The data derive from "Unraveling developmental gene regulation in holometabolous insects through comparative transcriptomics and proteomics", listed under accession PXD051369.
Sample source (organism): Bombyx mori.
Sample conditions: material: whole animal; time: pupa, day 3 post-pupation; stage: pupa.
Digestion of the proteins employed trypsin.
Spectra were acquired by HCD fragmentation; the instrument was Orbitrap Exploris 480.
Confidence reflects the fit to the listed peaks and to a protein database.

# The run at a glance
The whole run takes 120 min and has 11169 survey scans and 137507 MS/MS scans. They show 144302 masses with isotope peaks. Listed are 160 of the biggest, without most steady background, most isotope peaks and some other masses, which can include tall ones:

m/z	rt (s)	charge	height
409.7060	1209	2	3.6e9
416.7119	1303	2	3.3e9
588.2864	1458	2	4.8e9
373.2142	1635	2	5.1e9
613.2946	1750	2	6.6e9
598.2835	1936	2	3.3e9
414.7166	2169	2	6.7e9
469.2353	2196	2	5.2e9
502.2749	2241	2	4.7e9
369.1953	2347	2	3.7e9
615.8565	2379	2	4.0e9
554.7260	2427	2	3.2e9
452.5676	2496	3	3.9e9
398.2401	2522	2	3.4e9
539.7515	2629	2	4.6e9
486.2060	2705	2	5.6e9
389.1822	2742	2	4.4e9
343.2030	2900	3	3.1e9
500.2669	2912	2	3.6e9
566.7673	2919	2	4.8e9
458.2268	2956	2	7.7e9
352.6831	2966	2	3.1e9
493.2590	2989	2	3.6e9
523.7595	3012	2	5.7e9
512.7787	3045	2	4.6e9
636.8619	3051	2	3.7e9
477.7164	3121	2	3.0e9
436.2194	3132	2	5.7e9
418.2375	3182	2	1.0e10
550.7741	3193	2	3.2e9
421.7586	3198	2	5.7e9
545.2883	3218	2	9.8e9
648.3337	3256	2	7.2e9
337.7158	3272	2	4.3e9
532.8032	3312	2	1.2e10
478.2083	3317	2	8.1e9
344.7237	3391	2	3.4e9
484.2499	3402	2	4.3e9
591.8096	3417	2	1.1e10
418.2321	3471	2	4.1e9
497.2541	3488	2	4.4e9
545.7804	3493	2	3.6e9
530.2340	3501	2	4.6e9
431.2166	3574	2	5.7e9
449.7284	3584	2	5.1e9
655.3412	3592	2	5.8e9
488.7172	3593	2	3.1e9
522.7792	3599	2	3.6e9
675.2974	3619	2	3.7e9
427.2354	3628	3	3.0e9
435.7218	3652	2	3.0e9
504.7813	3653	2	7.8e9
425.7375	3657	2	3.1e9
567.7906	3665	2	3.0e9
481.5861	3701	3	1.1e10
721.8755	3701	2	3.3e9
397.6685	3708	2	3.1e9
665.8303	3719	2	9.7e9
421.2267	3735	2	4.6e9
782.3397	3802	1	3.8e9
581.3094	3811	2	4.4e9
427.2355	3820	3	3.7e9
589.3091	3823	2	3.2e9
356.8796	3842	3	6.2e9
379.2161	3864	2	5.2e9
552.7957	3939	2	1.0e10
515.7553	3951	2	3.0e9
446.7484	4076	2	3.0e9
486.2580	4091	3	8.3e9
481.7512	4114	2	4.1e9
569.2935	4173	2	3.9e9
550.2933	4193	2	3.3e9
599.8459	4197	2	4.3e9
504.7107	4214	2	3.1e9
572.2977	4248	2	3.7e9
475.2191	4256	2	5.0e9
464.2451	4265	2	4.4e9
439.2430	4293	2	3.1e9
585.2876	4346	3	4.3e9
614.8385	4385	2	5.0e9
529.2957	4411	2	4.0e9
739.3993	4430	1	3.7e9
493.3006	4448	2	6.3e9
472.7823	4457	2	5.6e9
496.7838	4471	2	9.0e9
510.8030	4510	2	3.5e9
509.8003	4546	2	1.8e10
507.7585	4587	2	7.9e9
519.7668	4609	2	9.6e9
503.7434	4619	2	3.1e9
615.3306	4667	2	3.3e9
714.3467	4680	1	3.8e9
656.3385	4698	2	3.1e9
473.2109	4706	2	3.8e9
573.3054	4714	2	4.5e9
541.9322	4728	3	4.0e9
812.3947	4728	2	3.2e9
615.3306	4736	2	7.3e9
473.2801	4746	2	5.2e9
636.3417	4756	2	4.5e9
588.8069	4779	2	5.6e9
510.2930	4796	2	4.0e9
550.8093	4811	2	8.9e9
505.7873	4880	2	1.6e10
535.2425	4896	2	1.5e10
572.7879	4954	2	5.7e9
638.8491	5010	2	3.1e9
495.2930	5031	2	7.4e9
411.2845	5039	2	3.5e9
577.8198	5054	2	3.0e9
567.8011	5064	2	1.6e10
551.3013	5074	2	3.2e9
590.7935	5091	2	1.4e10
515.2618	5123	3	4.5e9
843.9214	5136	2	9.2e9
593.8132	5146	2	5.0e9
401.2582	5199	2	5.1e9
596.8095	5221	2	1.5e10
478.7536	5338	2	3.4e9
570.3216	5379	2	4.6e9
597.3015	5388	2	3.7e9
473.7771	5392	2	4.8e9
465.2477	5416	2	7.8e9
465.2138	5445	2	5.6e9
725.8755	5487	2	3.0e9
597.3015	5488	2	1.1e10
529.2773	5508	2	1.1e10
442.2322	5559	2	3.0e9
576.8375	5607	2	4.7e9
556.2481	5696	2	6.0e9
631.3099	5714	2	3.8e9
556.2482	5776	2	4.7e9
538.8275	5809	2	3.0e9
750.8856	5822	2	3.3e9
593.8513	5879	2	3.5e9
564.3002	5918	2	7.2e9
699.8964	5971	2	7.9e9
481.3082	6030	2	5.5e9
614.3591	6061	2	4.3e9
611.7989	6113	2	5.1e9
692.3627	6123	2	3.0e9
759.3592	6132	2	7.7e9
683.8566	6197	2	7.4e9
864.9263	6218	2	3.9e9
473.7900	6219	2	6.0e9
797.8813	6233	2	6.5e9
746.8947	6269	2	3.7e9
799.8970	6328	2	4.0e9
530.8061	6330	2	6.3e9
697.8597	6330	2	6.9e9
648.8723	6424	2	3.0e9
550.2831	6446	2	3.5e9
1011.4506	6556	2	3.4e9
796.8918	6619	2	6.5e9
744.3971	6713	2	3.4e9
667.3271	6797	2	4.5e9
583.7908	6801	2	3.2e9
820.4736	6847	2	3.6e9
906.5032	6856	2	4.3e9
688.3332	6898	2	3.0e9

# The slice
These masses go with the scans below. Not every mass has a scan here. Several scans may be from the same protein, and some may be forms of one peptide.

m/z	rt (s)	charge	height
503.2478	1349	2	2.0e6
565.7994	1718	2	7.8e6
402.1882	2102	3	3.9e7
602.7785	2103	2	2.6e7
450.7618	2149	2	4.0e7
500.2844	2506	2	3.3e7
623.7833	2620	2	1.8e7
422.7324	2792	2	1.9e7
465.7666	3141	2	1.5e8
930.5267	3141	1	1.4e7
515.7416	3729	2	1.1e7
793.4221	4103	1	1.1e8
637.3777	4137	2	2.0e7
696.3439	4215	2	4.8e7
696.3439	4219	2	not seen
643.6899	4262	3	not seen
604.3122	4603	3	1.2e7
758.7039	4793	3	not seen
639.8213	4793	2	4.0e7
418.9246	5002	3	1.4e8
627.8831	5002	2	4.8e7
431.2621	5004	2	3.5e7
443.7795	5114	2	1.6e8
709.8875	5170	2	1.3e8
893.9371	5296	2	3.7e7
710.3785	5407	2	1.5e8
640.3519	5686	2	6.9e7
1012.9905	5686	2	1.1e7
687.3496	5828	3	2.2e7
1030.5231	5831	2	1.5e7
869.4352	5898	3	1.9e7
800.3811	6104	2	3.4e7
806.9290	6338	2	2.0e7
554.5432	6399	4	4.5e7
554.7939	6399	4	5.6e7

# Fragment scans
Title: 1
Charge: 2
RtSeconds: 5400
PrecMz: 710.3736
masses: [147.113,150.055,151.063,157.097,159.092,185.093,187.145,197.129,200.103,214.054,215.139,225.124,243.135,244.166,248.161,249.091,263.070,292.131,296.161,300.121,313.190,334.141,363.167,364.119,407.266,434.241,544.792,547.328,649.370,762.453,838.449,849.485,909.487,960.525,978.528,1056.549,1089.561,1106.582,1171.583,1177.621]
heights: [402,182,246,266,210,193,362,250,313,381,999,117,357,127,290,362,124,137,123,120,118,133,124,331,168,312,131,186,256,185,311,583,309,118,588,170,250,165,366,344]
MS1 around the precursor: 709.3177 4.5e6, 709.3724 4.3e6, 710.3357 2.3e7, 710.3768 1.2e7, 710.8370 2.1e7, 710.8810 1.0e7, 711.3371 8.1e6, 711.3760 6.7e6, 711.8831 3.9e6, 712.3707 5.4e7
Call: ELAQQ(deam)SLNQFLK (prob. 0.90)
Labelled peaks: 215.139 a2+, 978.528 y8+, 849.485 y7+, 147.113 y1+, 243.135 b2+, 1177.621 y10+, 200.103 int AQ, 649.370 y5+, 1089.561 y9-NH3+, 762.453 y6+, 407.266 y3+, 1106.582 y9+, 544.792 y9-H2O++, 296.161 b3-H2O+, 313.190 int LAQ, 960.525 y8-H2O+, 225.124 b2-H2O+

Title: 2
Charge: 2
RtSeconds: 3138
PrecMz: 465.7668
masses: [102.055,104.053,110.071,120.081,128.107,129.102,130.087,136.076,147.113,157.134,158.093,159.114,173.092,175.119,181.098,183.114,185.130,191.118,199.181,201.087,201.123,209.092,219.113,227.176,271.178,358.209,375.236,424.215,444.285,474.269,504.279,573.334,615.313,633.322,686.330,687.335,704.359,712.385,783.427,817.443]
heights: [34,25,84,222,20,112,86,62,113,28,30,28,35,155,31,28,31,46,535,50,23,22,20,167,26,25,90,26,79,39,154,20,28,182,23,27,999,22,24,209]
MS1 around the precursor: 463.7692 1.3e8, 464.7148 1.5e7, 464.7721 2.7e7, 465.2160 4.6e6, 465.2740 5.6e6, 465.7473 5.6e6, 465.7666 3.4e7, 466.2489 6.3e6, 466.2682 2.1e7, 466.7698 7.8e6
Call: LLAEESLR (prob. 0.99)
Labelled peaks: 704.359 y6+, 199.181 a2+, 817.443 y7+, 633.322 y5+, 227.176 b2+, 175.119 y1+, 504.279 y4+, 375.236 y3+, 201.087 int AE, 173.092 int AE-CO, 102.055 imm E, 185.130 int LA, 158.093 y1-NH3+, 157.134 int LA-CO, 615.313 y5-H2O+, 183.114 int SL-H2O, 687.335 y6-NH3+, 271.178 y2-NH3+, 358.209 y3-NH3+, 201.123 int SL

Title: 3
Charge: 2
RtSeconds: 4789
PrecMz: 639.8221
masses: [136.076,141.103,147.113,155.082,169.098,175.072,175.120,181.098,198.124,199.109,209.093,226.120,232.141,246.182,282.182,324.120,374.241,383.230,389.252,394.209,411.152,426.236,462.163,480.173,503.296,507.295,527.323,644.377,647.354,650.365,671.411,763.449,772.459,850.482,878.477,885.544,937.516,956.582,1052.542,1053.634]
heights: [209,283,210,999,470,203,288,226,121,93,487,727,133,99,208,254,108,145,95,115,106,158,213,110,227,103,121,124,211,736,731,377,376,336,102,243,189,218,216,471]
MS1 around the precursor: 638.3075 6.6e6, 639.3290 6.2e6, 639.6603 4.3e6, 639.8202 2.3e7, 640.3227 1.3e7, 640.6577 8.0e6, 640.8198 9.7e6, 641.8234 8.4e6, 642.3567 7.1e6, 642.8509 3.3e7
Call: EPDSSIFNTIR (prob. 0.99)
Labelled peaks: 650.365 y5+, 209.093 b2-H2O+, 763.449 y6+, 850.482 y7+, 175.120 y1+, 324.120 b3-H2O+, 503.296 y4+, 1052.542 y9+, 937.516 y8+, 411.152 b4-H2O+, 389.252 y3+, 199.109 a2+

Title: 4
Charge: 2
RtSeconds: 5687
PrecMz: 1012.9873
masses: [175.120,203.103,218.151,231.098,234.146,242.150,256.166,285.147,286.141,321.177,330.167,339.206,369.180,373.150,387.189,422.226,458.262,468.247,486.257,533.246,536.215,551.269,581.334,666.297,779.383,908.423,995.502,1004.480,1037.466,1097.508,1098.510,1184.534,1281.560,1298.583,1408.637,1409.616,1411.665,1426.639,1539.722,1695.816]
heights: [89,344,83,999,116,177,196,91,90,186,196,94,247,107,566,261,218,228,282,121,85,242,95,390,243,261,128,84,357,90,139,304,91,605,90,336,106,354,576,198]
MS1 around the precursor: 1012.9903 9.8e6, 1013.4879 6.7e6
Call: TEVGVLQNFEEIDETSSK (prob. 0.99)
Labelled peaks: 231.098 b2+, 1298.583 y11+, 1539.722 y13+, 387.189 b4+, 666.297 y6+, 1037.466 y9+, 1426.639 y12+, 203.103 a2+, 1409.616 y12-NH3+, 1184.534 y10+, 486.257 b5+, 908.423 y8+, 422.226 y4+, 369.180 b4-H2O+, 779.383 y7+, 551.269 y5+, 468.247 b5-H2O+, 458.262 a5+, 1695.816 y15+, 256.166 int VGV, 330.167 b3+, 321.177 y3+, 242.150 int LQ, 234.146 y2+, 581.334 b6-H2O+, 1281.560 y11-NH3+, 1408.637 y12-H2O+, 286.141 int EVG, 1004.480 prec-NH3++

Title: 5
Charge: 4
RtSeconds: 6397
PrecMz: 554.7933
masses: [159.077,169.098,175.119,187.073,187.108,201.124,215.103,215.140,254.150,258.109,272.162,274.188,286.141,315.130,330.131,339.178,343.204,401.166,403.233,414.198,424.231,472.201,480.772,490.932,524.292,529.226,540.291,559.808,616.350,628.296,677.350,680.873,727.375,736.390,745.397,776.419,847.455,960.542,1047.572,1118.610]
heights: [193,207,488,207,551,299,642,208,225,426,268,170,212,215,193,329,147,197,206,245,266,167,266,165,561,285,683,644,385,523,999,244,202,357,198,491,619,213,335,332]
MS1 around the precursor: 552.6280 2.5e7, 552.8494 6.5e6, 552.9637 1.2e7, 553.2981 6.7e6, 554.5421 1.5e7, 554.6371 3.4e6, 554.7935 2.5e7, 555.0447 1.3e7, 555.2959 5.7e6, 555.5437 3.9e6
Call: VDVDAAGVQELASLAVHHLDR picked at isotope +1 (prob. 0.98)
Labelled peaks: 677.350 y5+, 540.291 y4+, 559.808 y10++, 215.103 b2+, 847.455 y7+, 524.292 y9++, 187.108 a2+, 628.296 b7+, 776.419 y6+, 175.119 y1+, 258.109 int QE, 616.350 y11++, 736.390 y13-NH3++, 1047.572 y9+, 1118.610 y10+, 339.178 y5++, 201.124 int SL, 272.162 int LAS, 480.772 y8++, 424.231 y7++, 414.198 int GVQE, 680.873 y12++, 254.150 int LAS-H2O, 315.130 int DAAG, 960.542 y8+, 286.141 int VDA, 187.073 int DA, 403.233 y3+, 401.166 int DVDA, 159.077 int AS, 330.131 int DVD

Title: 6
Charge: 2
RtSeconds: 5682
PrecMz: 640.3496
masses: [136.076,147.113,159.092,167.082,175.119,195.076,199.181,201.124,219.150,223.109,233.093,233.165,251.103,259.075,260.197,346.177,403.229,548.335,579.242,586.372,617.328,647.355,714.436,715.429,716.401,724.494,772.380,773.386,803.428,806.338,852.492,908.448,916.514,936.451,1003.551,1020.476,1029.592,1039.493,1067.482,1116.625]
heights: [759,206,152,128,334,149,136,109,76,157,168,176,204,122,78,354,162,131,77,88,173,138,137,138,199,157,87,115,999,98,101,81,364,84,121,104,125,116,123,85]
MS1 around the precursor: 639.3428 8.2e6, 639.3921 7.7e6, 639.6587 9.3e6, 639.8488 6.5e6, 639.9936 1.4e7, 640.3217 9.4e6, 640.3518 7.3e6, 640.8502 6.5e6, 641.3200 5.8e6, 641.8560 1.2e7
Call: YSLISVVDVER (prob. 0.99)
Labelled peaks: 803.428 y7+, 136.076 imm Y, 916.514 y8+, 346.177 b3-H2O+, 175.119 y1+, 251.103 b2+, 716.401 y6+, 617.328 y5+, 233.093 b2-H2O+, 403.229 y3+, 223.109 a2+, 1029.592 y9+, 201.124 int SL, 1116.625 y10+

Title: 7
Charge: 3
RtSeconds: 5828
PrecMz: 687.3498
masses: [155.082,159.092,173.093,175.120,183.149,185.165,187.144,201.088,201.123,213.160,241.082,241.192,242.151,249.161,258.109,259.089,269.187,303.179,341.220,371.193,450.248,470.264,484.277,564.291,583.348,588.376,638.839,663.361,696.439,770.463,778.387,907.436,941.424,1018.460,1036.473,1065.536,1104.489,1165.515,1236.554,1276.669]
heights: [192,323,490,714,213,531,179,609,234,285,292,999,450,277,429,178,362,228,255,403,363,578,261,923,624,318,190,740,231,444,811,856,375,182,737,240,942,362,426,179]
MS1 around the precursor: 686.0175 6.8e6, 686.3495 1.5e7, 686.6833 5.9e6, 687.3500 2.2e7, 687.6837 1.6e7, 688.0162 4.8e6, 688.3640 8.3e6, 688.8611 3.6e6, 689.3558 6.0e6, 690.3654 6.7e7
Call: VLQEIIQAEEEDVNFQR (prob. 0.99)
Labelled peaks: 564.291 y4+, 907.436 y7+, 778.387 y6+, 663.361 y5+, 1036.473 y8+, 175.120 y1+, 583.348 b5+, 201.088 int AE, 470.264 b4+, 185.165 a2+, 173.093 int AE-CO, 242.151 int LQ, 258.109 int QE, 1236.554 y10+, 371.193 int LQE, 450.248 y3+, 1165.515 y9+, 213.160 b2+, 484.277 int LQEI, 341.220 b3+, 303.179 y2+, 1018.460 y8-H2O+

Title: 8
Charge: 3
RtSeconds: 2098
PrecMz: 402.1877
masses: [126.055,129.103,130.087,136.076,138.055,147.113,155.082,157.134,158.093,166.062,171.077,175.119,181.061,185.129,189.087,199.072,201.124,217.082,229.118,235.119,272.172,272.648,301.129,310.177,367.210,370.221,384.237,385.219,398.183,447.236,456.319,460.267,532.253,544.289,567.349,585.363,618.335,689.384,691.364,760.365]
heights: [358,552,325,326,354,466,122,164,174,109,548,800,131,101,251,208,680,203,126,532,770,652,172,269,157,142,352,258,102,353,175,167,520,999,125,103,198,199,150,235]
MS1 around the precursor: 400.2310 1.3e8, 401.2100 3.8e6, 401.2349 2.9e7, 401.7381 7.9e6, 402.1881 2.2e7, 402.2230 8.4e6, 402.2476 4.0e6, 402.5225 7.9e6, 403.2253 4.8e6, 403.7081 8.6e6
Call: ESDLTDPHYK (prob. 0.99)
Labelled peaks: 544.289 y4+, 272.648 y4++, 129.103 y1-H2O+, 147.113 y1+, 447.236 y3+, 136.076 imm Y, 130.087 y1-NH3+, 310.177 y2+, 189.087 a2+, 760.365 y6+, 199.072 b2-H2O+, 217.082 b2+, 398.183 int PHY

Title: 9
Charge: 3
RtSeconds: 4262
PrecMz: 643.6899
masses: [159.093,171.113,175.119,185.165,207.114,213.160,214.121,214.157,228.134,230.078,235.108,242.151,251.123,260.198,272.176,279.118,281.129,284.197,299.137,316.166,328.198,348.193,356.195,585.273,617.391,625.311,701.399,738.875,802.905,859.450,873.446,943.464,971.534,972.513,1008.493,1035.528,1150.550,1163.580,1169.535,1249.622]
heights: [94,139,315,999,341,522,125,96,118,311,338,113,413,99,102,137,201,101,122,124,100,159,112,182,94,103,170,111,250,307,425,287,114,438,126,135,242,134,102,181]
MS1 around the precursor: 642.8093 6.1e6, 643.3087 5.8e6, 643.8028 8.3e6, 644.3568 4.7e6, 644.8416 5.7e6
Call: IVVNLQVADIHNHESIK (prob. 0.60)
Labelled peaks: 185.165 a2+, 213.160 b2+, 1163.580 y10+, 356.195 int NLQ, 260.198 y2+

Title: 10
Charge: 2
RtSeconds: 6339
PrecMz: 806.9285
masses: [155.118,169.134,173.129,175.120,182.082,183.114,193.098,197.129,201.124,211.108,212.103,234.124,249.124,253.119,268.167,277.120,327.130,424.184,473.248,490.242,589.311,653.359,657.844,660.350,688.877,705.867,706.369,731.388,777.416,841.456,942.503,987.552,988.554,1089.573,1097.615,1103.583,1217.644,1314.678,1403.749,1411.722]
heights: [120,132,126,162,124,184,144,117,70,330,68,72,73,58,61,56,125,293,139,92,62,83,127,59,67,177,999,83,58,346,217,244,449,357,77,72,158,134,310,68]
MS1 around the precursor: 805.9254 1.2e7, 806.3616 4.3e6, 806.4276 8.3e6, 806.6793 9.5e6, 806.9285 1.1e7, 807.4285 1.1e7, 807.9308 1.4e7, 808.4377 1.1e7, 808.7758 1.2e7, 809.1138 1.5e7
Call: TVPPNDPILQMMVR picked at isotope +2 (prob. 0.60); alternatively TVPPN(deam)DPILQMMVR picked at isotope +1 (prob. 0.20)
The 1 Da shift has two readings: isotope or deamidation.
Labelled peaks for the first candidate: 706.369 y12++ isotope, 988.554 y8+ isotope, 987.552 y8+, 183.114 b2-H2O+, 705.867 y12++, 175.120 y1+, 173.129 a2+, 201.124 b2+, 777.416 y6+

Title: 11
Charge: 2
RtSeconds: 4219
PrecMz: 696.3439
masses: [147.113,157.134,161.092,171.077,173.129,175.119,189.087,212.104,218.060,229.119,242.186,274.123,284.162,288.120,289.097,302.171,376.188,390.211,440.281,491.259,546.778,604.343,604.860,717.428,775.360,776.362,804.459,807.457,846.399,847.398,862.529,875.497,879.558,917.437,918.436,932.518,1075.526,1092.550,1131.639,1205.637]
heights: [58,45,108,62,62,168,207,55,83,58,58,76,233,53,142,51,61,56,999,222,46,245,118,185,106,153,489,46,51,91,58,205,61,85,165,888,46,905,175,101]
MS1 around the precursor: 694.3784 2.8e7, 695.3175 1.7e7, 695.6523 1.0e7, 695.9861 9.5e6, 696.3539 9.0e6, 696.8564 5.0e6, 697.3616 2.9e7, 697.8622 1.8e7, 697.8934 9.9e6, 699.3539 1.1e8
Call: LDFVAAPTGEESR (prob. 0.90)
Labelled peaks: 175.119 y1+, 775.360 y7+, 917.437 y9+, 376.188 b3+, 229.119 b2+, 846.399 y8+

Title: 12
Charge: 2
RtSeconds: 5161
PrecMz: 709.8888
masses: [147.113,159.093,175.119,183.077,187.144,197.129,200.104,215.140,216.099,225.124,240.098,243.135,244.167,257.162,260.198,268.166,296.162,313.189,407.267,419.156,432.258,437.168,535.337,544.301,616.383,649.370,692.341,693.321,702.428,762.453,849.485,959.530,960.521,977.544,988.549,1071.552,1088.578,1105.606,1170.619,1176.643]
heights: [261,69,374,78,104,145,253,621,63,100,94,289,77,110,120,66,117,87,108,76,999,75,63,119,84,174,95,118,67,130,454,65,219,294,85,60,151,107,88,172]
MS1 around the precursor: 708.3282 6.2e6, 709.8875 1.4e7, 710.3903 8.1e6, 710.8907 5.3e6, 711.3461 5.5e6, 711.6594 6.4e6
Against scan 1, the neutral mass is about 0.97 Da lighter. Recurring here: that scan's b2+, y1+, y3+, y5+, y6+ and y7+. Shifted by that mass: scan 1's y8+ to 977.544, y9+ to 1105.606, y10+ to 1176.643.
Call: ELAQQSLNQFLK (prob. 0.99)
Labelled peaks: 215.140 a2+, 849.485 y7+, 977.544 y8+, 243.135 b2+, 147.113 y1+, 200.104 int AQ, 960.521 y8-NH3+, 649.370 y5+, 1176.643 y10+, 1088.578 y9-NH3+, 762.453 y6+, 260.198 y2+, 544.301 y9-H2O++, 296.162 b3-H2O+, 407.267 y3+, 1105.606 y9+, 225.124 b2-H2O+, 313.189 int LAQ, 959.530 y8-H2O+, 216.099 int QS

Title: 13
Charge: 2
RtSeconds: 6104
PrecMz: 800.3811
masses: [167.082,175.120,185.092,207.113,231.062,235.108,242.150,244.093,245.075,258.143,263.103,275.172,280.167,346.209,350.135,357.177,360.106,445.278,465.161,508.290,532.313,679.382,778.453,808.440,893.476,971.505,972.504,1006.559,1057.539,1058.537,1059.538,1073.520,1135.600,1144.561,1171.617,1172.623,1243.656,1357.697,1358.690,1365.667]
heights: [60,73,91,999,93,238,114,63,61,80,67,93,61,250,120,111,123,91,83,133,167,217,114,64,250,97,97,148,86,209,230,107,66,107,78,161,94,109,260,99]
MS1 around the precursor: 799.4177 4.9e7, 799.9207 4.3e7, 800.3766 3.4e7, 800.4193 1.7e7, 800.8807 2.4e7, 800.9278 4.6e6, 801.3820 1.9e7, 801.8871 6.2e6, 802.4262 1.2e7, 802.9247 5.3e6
Call: SFDDELDVFSVAQK (prob. 0.99)
Labelled peaks: 207.113 a2+, 346.209 y3+, 893.476 y8+, 235.108 b2+, 679.382 y6+, 532.313 y5+, 1006.559 y9+, 360.106 int DDE, 350.135 b3+, 778.453 y7+, 1365.667 y12+, 275.172 y2+, 231.062 int DD, 445.278 y4+, 465.161 b4+, 258.143 y2-NH3+, 263.103 int FD, 1135.600 y10+, 245.075 int DE

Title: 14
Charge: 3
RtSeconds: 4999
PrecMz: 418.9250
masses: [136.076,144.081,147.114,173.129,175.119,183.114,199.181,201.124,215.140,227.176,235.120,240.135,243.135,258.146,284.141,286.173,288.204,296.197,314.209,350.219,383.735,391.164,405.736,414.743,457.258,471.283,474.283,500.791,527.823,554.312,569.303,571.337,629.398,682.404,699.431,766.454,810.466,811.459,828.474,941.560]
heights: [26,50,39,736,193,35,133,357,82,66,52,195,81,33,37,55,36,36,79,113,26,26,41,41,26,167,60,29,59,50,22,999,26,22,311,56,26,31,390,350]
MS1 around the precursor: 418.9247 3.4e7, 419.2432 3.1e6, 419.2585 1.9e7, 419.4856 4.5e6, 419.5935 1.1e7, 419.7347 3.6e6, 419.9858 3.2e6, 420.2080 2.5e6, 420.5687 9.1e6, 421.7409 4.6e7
Call: ISILEKPWLR (prob. 0.99)
Labelled peaks: 571.337 y4+, 173.129 a2+, 828.474 y6+, 201.124 b2+, 941.560 y7+, 699.431 y5+, 240.135 int EK-H2O, 175.119 y1+, 471.283 y7++, 199.181 int IL-CO, 350.219 y5++, 215.140 int LE-CO, 243.135 int LE, 314.209 b3+, 227.176 int IL, 474.283 y3+, 527.823 y8++, 286.173 y4++, 554.312 y4-NH3+, 405.736 y6-H2O++, 414.743 y6++, 284.141 int PW, 288.204 y2+, 296.197 b3-H2O+, 183.114 b2-H2O+, 258.146 int EK, 457.258 y3-NH3+, 810.466 y6-H2O+, 682.404 y5-NH3+

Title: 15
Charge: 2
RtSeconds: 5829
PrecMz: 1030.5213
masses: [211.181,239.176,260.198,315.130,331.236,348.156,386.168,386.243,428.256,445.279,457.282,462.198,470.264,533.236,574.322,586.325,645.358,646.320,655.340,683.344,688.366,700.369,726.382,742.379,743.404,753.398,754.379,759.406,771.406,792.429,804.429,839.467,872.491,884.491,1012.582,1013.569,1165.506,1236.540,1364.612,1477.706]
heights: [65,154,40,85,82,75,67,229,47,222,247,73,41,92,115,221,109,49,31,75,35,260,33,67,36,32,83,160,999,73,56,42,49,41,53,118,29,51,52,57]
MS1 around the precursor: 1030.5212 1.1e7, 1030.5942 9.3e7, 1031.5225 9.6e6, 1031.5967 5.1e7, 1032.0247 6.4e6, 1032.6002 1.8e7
The same neutral mass as scan 7, at another charge and at about the same time. The peaks in common include scan 7's b4+, y9+ and y10+.
Call: VLQEIIQAEEEDVNFQR (prob. 0.90)
Labelled peaks: 1477.706 y12+, 1364.612 y11+, 1236.540 y10+, 646.320 y5-NH3+, 470.264 b4+, 1165.506 y9+

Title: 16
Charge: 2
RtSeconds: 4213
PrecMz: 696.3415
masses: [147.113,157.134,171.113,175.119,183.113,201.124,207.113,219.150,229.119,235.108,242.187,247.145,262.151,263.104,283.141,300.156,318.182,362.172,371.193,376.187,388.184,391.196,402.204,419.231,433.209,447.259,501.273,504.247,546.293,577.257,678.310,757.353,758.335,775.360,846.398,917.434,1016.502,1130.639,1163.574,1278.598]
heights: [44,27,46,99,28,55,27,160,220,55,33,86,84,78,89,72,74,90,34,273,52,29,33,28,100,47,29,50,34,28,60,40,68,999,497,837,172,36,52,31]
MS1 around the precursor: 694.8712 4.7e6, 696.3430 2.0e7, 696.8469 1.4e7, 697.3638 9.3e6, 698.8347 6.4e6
Same precursor as scan 11 and at about the same time. The peaks in common include that scan's b2+, b3+, y1+, y7+, y8+ and y9+.
Call: LDFVAAPTGEESR (prob. 0.99)
Labelled peaks: 775.360 y7+, 917.434 y9+, 846.398 y8+, 376.187 b3+, 229.119 b2+, 1016.502 y10+, 219.150 int FV-CO, 433.209 int DFVA, 175.119 y1+, 362.172 int DFV, 247.145 int FV, 262.151 y2+, 263.104 int DF, 318.182 int FVA, 758.335 y7-NH3+, 678.310 y6+, 201.124 a2+, 235.108 int DF-CO, 1163.574 y11+, 388.184 y7++, 171.113 int VA, 757.353 y7-H2O+, 546.293 b5+, 1278.598 y12+, 391.196 y3+, 577.257 y5+

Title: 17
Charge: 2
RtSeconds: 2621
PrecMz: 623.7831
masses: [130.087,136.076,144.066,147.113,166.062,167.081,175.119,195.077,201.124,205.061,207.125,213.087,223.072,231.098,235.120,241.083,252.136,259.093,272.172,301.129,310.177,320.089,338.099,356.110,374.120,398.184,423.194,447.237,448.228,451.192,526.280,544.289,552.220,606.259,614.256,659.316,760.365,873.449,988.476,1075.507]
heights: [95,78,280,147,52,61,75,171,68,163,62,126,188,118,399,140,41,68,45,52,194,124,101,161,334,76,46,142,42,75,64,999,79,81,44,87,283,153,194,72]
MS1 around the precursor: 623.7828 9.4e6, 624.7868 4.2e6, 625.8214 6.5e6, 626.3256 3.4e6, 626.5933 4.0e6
Compared with scan 8, the neutral mass is about 42.01 Da heavier. Shared peaks include that scan's y1+, y2+, y3+, y4+ and y6+. Moved by the same mass: that scan's b2+ to 259.093.
Call: (ac)-ESDLTDPHYK (prob. 0.90)
Labelled peaks: 544.289 y4+, 235.120 int PH, 374.120 b3+, 760.365 y6+, 144.066 a1+, 310.177 y2+, 988.476 y8+, 356.110 b3-H2O+, 873.449 y7+, 147.113 y1+, 447.237 y3+, 241.083 b2-H2O+, 213.087 int DP, 231.098 a2+, 130.087 y1-NH3+, 659.316 y5+, 136.076 imm Y, 398.184 int PHY, 451.192 int TDPH, 1075.507 y9+, 259.093 b2+, 526.280 y4-H2O+, 207.125 int PH-CO, 301.129 int HY

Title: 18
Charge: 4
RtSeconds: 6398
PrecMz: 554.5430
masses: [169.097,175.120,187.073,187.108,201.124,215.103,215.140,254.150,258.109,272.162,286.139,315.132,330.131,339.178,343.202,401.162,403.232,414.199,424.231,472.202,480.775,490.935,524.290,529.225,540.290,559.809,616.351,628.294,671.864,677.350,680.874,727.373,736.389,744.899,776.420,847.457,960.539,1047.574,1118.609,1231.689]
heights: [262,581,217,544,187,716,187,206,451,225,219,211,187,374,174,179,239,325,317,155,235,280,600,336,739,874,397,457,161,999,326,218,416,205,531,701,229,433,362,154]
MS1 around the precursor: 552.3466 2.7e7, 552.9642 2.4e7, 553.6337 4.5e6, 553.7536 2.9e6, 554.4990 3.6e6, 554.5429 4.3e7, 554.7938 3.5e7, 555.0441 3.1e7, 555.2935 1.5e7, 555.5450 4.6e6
Call: VDVDAAGVQELASLAVHHLDR (prob. 0.99)
Labelled peaks: 677.350 y5+, 559.809 y10++, 540.290 y4+, 215.103 b2+, 847.457 y7+, 524.290 y9++, 175.120 y1+, 187.108 a2+, 776.420 y6+, 628.294 b7+, 258.109 int QE, 1047.574 y9+, 736.389 y13-NH3++, 616.351 y11++, 339.178 y5++, 1118.609 y10+, 680.874 y12++, 414.199 int GVQE, 424.231 y7++, 403.232 y3+, 480.775 y8++, 960.539 y8+, 272.162 int LAS, 286.139 int VDA, 187.073 int DA, 315.132 int DAAG, 254.150 int LAS-H2O, 744.899 y13++, 201.124 int SL, 330.131 int DVD, 671.864 y12-H2O++, 1231.689 y11+

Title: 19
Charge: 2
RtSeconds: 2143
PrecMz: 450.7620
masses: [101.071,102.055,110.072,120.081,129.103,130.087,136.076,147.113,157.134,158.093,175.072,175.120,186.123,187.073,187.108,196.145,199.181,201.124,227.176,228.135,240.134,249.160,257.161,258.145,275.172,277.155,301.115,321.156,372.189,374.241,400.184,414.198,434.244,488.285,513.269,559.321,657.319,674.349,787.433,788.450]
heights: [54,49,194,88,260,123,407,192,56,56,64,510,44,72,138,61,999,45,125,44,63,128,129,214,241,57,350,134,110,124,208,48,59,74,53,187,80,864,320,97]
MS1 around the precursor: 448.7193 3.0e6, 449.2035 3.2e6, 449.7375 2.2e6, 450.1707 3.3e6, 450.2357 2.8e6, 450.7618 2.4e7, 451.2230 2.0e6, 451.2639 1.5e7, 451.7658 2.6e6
Call: IIDANVQK (prob. 0.98)
Labelled peaks: 199.181 a2+, 674.349 y6+, 301.115 int DAN, 787.433 y7+, 129.103 y1-H2O+, 275.172 y2+, 258.145 y2-NH3+, 400.184 int DANV, 147.113 y1+, 559.321 y5+, 257.161 y2-H2O+, 227.176 b2+, 374.241 y3+, 130.087 y1-NH3+, 657.319 y6-NH3+, 488.285 y4+, 187.073 int DA, 101.071 imm Q, 414.198 int IDAN, 228.135 int VQ

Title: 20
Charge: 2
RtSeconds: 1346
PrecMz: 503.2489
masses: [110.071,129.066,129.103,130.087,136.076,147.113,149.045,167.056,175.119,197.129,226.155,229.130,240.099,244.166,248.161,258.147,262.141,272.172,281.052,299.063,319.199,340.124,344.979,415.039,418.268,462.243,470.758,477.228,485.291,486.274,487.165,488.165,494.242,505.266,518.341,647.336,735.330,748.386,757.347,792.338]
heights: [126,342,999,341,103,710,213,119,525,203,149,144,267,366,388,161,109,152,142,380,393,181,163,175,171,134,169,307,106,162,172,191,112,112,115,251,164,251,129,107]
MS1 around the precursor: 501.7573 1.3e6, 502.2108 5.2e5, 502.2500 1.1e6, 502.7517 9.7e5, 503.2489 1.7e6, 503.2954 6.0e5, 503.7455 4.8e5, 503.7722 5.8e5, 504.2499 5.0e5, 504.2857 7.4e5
Call: EQTGLTNDK (prob. 0.90)
Labelled peaks: 129.103 y1-H2O+, 147.113 y1+, 130.087 y1-NH3+, 477.228 y4+, 240.099 b2-H2O+, 647.336 y6+, 748.386 y7+, 494.242 prec-H2O++, 262.141 y2+

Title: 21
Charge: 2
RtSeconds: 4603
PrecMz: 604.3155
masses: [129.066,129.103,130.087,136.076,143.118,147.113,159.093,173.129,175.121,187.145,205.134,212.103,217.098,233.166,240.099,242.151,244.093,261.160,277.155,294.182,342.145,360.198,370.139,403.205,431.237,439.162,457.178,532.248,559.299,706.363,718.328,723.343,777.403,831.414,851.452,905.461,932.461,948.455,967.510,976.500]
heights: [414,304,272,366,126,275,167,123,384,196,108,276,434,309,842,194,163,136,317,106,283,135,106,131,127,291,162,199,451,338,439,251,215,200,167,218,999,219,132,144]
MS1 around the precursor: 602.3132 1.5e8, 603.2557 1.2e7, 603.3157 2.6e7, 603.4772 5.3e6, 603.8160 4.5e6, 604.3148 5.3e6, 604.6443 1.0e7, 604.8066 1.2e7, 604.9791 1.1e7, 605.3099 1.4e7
Call: ADGLTEEVVFK (prob. 0.80)
Labelled peaks: 277.155 y2-NH3+, 129.103 y1-H2O+, 147.113 y1+, 130.087 y1-NH3+, 851.452 y7+, 244.093 b3+, 294.182 y2+
Probable co-eluting peptide: EHTLNQLAGAAFGAAGQR [z=3] - 175.121 y1+, 360.198 y3+, 431.237 y4+, 559.299 y6+, 706.363 y7+, 723.343 b6+, 777.403 y8+, 905.461 y10+, 976.500 y11+

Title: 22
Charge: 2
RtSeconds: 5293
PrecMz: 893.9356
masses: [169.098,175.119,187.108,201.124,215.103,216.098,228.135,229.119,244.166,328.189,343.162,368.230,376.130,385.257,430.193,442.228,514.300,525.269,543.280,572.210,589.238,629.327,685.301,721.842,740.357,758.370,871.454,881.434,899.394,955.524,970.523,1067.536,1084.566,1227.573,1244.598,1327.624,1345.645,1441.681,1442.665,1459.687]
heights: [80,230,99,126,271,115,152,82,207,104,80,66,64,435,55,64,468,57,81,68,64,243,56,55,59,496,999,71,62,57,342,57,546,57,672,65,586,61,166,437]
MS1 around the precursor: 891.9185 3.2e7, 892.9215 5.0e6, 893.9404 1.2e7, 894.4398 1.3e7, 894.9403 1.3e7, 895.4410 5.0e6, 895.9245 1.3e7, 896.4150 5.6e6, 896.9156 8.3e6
Call: VDINTC(cam)NVLEDEPLR (prob. 0.99)
Labelled peaks: 871.454 y7+, 1244.598 y10+, 1345.645 y11+, 1084.566 y9+, 758.370 y6+, 514.300 y4+, 1459.687 y12+, 385.257 y3+, 970.523 y8+, 215.103 b2+, 629.327 y5+, 175.119 y1+, 1442.665 y12-NH3+, 228.135 int IN, 201.124 int DI-CO, 216.098 int NT, 328.189 b3+, 187.108 a2+, 229.119 int DI, 543.280 b5+, 343.162 int DIN, 368.230 y3-NH3+, 1327.624 y11-H2O+, 442.228 b4+, 376.130 int NTC(cam), 899.394 b8-NH3+, 1441.681 y12-H2O+, 740.357 y6-H2O+, 525.269 b5-H2O+, 1227.573 y10-NH3+, 1067.536 y9-NH3+, 685.301 b6-H2O+

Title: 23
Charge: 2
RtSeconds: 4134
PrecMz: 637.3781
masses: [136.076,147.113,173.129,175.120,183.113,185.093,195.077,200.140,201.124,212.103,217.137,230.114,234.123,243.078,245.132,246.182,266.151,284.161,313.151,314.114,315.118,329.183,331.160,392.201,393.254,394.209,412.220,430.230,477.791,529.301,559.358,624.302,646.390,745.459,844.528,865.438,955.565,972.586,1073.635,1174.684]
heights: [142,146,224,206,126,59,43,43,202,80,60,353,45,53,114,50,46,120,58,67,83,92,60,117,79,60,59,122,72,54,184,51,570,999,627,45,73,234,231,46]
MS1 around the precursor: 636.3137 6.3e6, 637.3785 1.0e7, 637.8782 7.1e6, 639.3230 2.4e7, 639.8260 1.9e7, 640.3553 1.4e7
Call: VTTQVVSGTLIR (prob. 0.99)
Labelled peaks: 745.459 y7+, 844.528 y8+, 646.390 y6+, 230.114 int TQ, 972.586 y9+, 1073.635 y10+, 173.129 a2+, 175.120 y1+, 201.124 b2+, 559.358 y5+, 183.113 b2-H2O+, 430.230 b4+, 284.161 b3-H2O+, 329.183 int TQV, 212.103 int TQ-H2O, 955.565 y9-NH3+, 477.791 y9-H2O++, 331.160 int TTQ, 412.220 b4-H2O+, 313.151 int TTQ-H2O, 529.301 b5+, 1174.684 y11+

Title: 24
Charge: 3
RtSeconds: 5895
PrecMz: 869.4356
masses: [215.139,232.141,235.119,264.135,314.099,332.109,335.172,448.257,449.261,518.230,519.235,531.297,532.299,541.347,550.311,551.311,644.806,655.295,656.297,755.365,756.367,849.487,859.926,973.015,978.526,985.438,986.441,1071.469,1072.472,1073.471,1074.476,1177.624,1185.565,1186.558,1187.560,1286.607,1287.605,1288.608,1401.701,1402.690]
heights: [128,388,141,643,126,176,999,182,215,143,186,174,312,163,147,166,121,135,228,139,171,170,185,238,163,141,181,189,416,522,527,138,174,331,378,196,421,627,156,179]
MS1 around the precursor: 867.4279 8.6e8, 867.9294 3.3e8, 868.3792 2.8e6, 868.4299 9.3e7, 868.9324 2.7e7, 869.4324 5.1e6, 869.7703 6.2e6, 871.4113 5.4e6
Call: ESDLTDPHYKELAQQ(deam)SLNQFLK picked at isotope +1 (prob. 0.40)
Labelled peaks: 973.015 y16++, 332.109 b3+, 849.487 y7+, 978.526 y8+, 1177.624 y10+, 314.099 b3-H2O+

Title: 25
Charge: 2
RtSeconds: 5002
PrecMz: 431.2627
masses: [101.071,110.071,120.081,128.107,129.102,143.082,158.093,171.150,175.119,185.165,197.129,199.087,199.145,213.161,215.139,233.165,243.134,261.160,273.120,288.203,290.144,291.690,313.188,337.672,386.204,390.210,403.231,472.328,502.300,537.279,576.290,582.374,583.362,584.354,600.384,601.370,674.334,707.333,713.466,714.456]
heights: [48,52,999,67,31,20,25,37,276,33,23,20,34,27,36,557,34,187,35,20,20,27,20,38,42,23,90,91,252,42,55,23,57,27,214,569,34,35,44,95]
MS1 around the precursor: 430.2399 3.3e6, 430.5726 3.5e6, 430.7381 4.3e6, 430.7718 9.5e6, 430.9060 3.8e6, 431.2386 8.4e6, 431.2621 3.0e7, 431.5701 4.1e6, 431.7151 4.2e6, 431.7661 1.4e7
Call: FLVVLDR (prob. 0.99)
Labelled peaks: 120.081 imm F, 601.370 y5+, 233.165 a2+, 175.119 y1+, 502.300 y4+, 261.160 b2+, 714.456 y6+, 403.231 y3+, 583.362 y5-H2O+, 386.204 y3-NH3+, 171.150 int VV-CO, 273.120 y2-NH3+, 199.145 int VV, 185.165 int LV-CO, 213.161 int LV, 158.093 y1-NH3+, 290.144 y2+

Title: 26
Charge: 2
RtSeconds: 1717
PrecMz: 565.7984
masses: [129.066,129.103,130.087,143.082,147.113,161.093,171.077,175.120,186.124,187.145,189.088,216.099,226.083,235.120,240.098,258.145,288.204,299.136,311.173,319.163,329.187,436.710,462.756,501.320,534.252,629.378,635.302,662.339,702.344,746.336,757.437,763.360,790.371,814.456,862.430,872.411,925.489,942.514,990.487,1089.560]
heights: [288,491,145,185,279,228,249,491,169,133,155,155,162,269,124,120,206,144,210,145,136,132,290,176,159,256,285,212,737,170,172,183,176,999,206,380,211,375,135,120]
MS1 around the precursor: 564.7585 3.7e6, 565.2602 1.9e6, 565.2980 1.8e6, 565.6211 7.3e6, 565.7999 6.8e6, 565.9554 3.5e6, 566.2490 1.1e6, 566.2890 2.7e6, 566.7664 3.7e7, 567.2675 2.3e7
Call: STQGQQNVIR (prob. 0.99)
Labelled peaks: 814.456 y7+, 175.120 y1+, 942.514 y8+, 629.378 y5+, 171.077 b2-H2O+, 161.093 a2+, 925.489 y8-NH3+, 288.204 y2+, 501.320 y4+, 757.437 y6+, 189.088 b2+, 299.136 b3-H2O+

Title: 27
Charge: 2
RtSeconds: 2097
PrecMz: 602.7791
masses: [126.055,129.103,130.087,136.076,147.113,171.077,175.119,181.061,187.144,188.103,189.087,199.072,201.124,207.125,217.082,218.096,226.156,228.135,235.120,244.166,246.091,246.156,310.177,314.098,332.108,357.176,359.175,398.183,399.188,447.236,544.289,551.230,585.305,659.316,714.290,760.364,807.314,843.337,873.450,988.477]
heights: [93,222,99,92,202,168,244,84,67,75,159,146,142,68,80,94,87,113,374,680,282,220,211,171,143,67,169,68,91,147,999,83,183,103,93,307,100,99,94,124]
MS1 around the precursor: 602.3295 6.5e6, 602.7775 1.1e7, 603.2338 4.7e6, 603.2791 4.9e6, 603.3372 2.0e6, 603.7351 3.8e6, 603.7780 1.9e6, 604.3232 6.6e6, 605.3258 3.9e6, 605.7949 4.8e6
The same neutral mass as scan 8, in a different charge state and at about the same time. Recurring here: that scan's b2+, y1+, y2+, y3+, y4+ and y6+.
Call: ESDLTDPHYK (prob. 0.99)
Labelled peaks: 544.289 y4+, 235.120 int PH, 760.364 y6+, 129.103 y1-H2O+, 310.177 y2+, 147.113 y1+, 314.098 b3-H2O+, 189.087 a2+, 447.236 y3+, 199.072 b2-H2O+, 332.108 b3+, 988.477 y8+, 659.316 y5+, 130.087 y1-NH3+, 873.450 y7+, 136.076 imm Y, 217.082 b2+, 207.125 int PH-CO, 398.183 int PHY

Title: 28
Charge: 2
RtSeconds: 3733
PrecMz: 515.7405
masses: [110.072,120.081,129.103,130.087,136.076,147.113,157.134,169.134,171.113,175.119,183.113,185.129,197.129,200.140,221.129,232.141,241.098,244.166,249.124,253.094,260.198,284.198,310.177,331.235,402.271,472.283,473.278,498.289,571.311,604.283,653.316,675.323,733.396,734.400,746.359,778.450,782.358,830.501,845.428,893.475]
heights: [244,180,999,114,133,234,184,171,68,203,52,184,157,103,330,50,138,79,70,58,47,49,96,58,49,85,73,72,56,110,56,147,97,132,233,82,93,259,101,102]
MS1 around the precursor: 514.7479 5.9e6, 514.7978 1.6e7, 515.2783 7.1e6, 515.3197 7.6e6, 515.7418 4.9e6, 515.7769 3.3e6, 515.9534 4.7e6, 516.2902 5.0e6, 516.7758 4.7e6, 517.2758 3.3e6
Call: TFEIDDYK (prob. 0.98)
Labelled peaks: 129.103 y1-H2O+, 221.129 a2+, 147.113 y1+, 120.081 imm F, 136.076 imm Y, 130.087 y1-NH3+, 310.177 y2+, 782.358 y6+, 249.124 b2+, 653.316 y5+
Probable co-eluting peptide: ALVAAGWEGR [z=2] - 175.119 y1+, 185.129 b2+, 232.141 y2+, 284.198 b3+, 604.283 y5+, 675.323 y6+, 746.359 y7+, 845.428 y8+

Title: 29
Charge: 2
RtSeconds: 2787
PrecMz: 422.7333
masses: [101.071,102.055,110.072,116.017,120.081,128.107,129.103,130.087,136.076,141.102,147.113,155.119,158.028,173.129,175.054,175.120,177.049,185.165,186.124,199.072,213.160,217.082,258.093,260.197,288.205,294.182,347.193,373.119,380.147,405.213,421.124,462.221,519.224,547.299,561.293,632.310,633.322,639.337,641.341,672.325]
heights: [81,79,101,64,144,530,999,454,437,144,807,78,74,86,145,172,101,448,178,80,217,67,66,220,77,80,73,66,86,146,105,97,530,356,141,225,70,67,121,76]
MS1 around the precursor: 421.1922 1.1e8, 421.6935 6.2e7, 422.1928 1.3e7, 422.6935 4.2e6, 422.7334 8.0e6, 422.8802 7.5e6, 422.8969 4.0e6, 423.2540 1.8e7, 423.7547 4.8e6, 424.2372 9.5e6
Call: VIIPC(cam)DK (prob. 0.55)
Labelled peaks: 129.103 y1-H2O+, 147.113 y1+, 519.224 y4+, 130.087 y1-NH3+, 185.165 a2+, 632.310 y5+, 213.160 b2+, 373.119 int PC(cam)D

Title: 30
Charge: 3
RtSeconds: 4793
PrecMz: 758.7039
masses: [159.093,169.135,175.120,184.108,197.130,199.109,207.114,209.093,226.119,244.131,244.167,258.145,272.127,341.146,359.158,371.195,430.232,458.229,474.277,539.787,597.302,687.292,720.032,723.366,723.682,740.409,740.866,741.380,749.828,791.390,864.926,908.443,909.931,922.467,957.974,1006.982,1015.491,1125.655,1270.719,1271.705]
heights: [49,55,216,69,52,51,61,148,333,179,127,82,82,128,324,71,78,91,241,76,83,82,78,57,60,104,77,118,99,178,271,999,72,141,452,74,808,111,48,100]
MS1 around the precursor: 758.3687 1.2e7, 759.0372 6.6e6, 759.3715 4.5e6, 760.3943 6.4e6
Call: DKDVSFTC(cam)LERPVESSFTR picked at isotope +1 (prob. 0.99)
Labelled peaks: 908.443 y15++, 1015.491 y17++, 957.974 y16++, 226.119 b2-H2O+, 359.158 b3+, 864.926 y14++, 175.120 y1+, 244.131 b2+, 791.390 y13++, 922.467 y8+, 341.146 b3-H2O+, 458.229 b4+, 597.302 y5+, 720.032 y18+++, 430.232 a4+, 740.866 y12++, 539.787 y9++, 1006.982 y17-NH3++, 169.135 int PV-CO, 197.130 int PV

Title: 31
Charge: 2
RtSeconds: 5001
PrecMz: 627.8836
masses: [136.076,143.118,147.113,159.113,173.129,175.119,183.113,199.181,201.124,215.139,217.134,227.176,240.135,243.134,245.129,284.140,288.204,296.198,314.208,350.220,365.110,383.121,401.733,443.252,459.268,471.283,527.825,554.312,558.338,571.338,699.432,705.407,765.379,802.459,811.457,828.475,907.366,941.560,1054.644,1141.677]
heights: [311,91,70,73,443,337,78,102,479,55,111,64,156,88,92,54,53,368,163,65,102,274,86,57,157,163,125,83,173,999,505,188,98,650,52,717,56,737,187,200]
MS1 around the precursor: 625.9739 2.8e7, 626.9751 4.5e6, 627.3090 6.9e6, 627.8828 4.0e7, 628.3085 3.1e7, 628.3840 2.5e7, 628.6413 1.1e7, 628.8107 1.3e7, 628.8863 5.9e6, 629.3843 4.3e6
Same neutral mass as scan 14, at another charge and at about the same time. The peaks in common include that scan's y2+, y4+, y5+, y5++, y6+, y7+, y7++ and y8++.
Call: ISILEKPWLR (prob. 0.99)
Labelled peaks: 571.338 y4+, 941.560 y7+, 828.475 y6+, 699.432 y5+, 201.124 b2+, 173.129 a2+, 296.198 b3-H2O+, 175.119 y1+, 1141.677 y9+, 1054.644 y8+, 314.208 b3+, 471.283 y7++, 527.825 y8++, 199.181 int IL-CO, 243.134 int LE, 554.312 y4-NH3+, 183.113 b2-H2O+, 350.220 y5++, 227.176 int IL, 443.252 int SILE, 215.139 int LE-CO, 284.140 int PW, 288.204 y2+

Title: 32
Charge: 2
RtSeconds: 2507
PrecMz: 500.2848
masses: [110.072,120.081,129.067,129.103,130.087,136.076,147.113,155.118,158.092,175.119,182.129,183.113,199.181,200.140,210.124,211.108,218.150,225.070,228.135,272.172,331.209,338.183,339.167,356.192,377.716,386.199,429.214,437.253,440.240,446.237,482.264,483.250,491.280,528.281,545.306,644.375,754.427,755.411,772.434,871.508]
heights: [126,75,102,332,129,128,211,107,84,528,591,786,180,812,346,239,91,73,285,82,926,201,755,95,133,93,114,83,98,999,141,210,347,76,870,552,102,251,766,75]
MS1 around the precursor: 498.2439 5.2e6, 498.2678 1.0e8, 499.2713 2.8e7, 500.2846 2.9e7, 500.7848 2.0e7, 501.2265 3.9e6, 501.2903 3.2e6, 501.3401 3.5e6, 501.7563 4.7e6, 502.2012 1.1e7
Call: QVQVVN(deam)GVR (prob. 0.99)
Labelled peaks: 446.237 y4+, 331.209 y3+, 545.306 y5+, 200.140 a2+, 772.434 y7+, 339.167 b3-NH3+, 644.375 y6+, 175.119 y1+, 491.280 prec-H2O++, 210.124 b2-H2O+, 228.135 b2+, 755.411 y7-NH3+, 211.108 b2-NH3+, 338.183 b3-H2O+, 429.214 y4-NH3+, 356.192 b3+, 158.092 y1-NH3+, 437.253 b4-H2O+, 528.281 y5-NH3+, 871.508 y8+

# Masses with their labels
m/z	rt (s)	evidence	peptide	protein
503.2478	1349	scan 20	EQTGLTNDK	Cysteine proteinase (A0A8R2C5E0)
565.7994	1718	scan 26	STQGQQNVIR	Cysteine proteinase (A0A8R2C5E0)
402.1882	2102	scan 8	ESDLTDPHYK	Cysteine proteinase (A0A8R2C5E0)
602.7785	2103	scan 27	ESDLTDPHYK	Cysteine proteinase (A0A8R2C5E0)
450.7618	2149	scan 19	IIDANVQK	Cysteine proteinase (A0A8R2C5E0)
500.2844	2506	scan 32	QVQVVN(deam)GVR	Cysteine proteinase (A0A8R2C5E0)
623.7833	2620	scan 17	(ac)-ESDLTDPHYK	Cysteine proteinase (A0A8R2C5E0)
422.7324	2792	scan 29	VIIPC(cam)DK (uncertain)	Cysteine proteinase (A0A8R2C5E0), if the peptide is right
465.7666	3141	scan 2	LLAEESLR	Cysteine proteinase (A0A8R2C5E0)
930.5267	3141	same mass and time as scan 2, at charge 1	LLAEESLR	Cysteine proteinase (A0A8R2C5E0)
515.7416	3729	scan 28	TFEIDDYK	Cysteine proteinase (A0A8R2C5E0)
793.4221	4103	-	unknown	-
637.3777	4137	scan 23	VTTQVVSGTLIR	Cysteine proteinase (A0A8R2C5E0)
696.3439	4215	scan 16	LDFVAAPTGEESR	Cysteine proteinase (A0A8R2C5E0)
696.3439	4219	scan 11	LDFVAAPTGEESR	Cysteine proteinase (A0A8R2C5E0)
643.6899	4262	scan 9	IVVNLQVADIHNHESIK (uncertain)	Cysteine proteinase (A0A8R2C5E0), if the peptide is right
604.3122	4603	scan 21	ADGLTEEVVFK (uncertain)	Cysteine proteinase (A0A8R2C5E0), if the peptide is right
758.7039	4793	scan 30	DKDVSFTC(cam)LERPVESSFTR picked at isotope +1	Cysteine proteinase (A0A8R2C5E0)
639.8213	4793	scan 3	EPDSSIFNTIR	Cysteine proteinase (A0A8R2C5E0)
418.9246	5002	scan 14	ISILEKPWLR	Cysteine proteinase (A0A8R2C5E0)
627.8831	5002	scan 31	ISILEKPWLR	Cysteine proteinase (A0A8R2C5E0)
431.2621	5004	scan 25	FLVVLDR	Cysteine proteinase (A0A8R2C5E0)
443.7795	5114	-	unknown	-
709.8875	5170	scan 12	ELAQQSLNQFLK	Cysteine proteinase (A0A8R2C5E0)
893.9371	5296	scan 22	VDINTC(cam)NVLEDEPLR	Cysteine proteinase (A0A8R2C5E0)
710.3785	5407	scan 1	ELAQQ(deam)SLNQFLK	Cysteine proteinase (A0A8R2C5E0)
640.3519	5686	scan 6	YSLISVVDVER	Cysteine proteinase (A0A8R2C5E0)
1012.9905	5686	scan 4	TEVGVLQNFEEIDETSSK	Cysteine proteinase (A0A8R2C5E0)
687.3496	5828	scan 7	VLQEIIQAEEEDVNFQR	Cysteine proteinase (A0A8R2C5E0)
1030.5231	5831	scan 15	VLQEIIQAEEEDVNFQR	Cysteine proteinase (A0A8R2C5E0)
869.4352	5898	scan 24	ESDLTDPHYKELAQQ(deam)SLNQFLK picked at isotope +1 (only a guess)	Cysteine proteinase (A0A8R2C5E0), if the peptide is right
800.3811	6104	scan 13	SFDDELDVFSVAQK	Cysteine proteinase (A0A8R2C5E0)
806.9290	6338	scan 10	TVPPNDPILQMMVR picked at isotope +2 (uncertain)	Cysteine proteinase (A0A8R2C5E0), if the peptide is right
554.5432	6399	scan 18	VDVDAAGVQELASLAVHHLDR	Cysteine proteinase (A0A8R2C5E0)
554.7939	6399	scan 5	VDVDAAGVQELASLAVHHLDR picked at isotope +1	Cysteine proteinase (A0A8R2C5E0)

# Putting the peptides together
- Scans 1, 2, 3, 4, 5, 6, 7, 8, 11, 12, 13, 14, 15, 16, 17, 18, 19, 20, 22, 23, 25, 26, 27, 28, 30, 31 and 32: 20 peptides of Cysteine proteinase (A0A8R2C5E0). These scans cover residues 49-66, 167-187, 194-213, 241-250, 366-375, 381-389, 420-433, 469-485, 534-544, 579-586, 594-600, 638-656, 662-669, 726-740, 798-805, 825-849 and 888-909 of its 1999 residues. Scans 9, 10, 21, 24 and 29 may belong here too.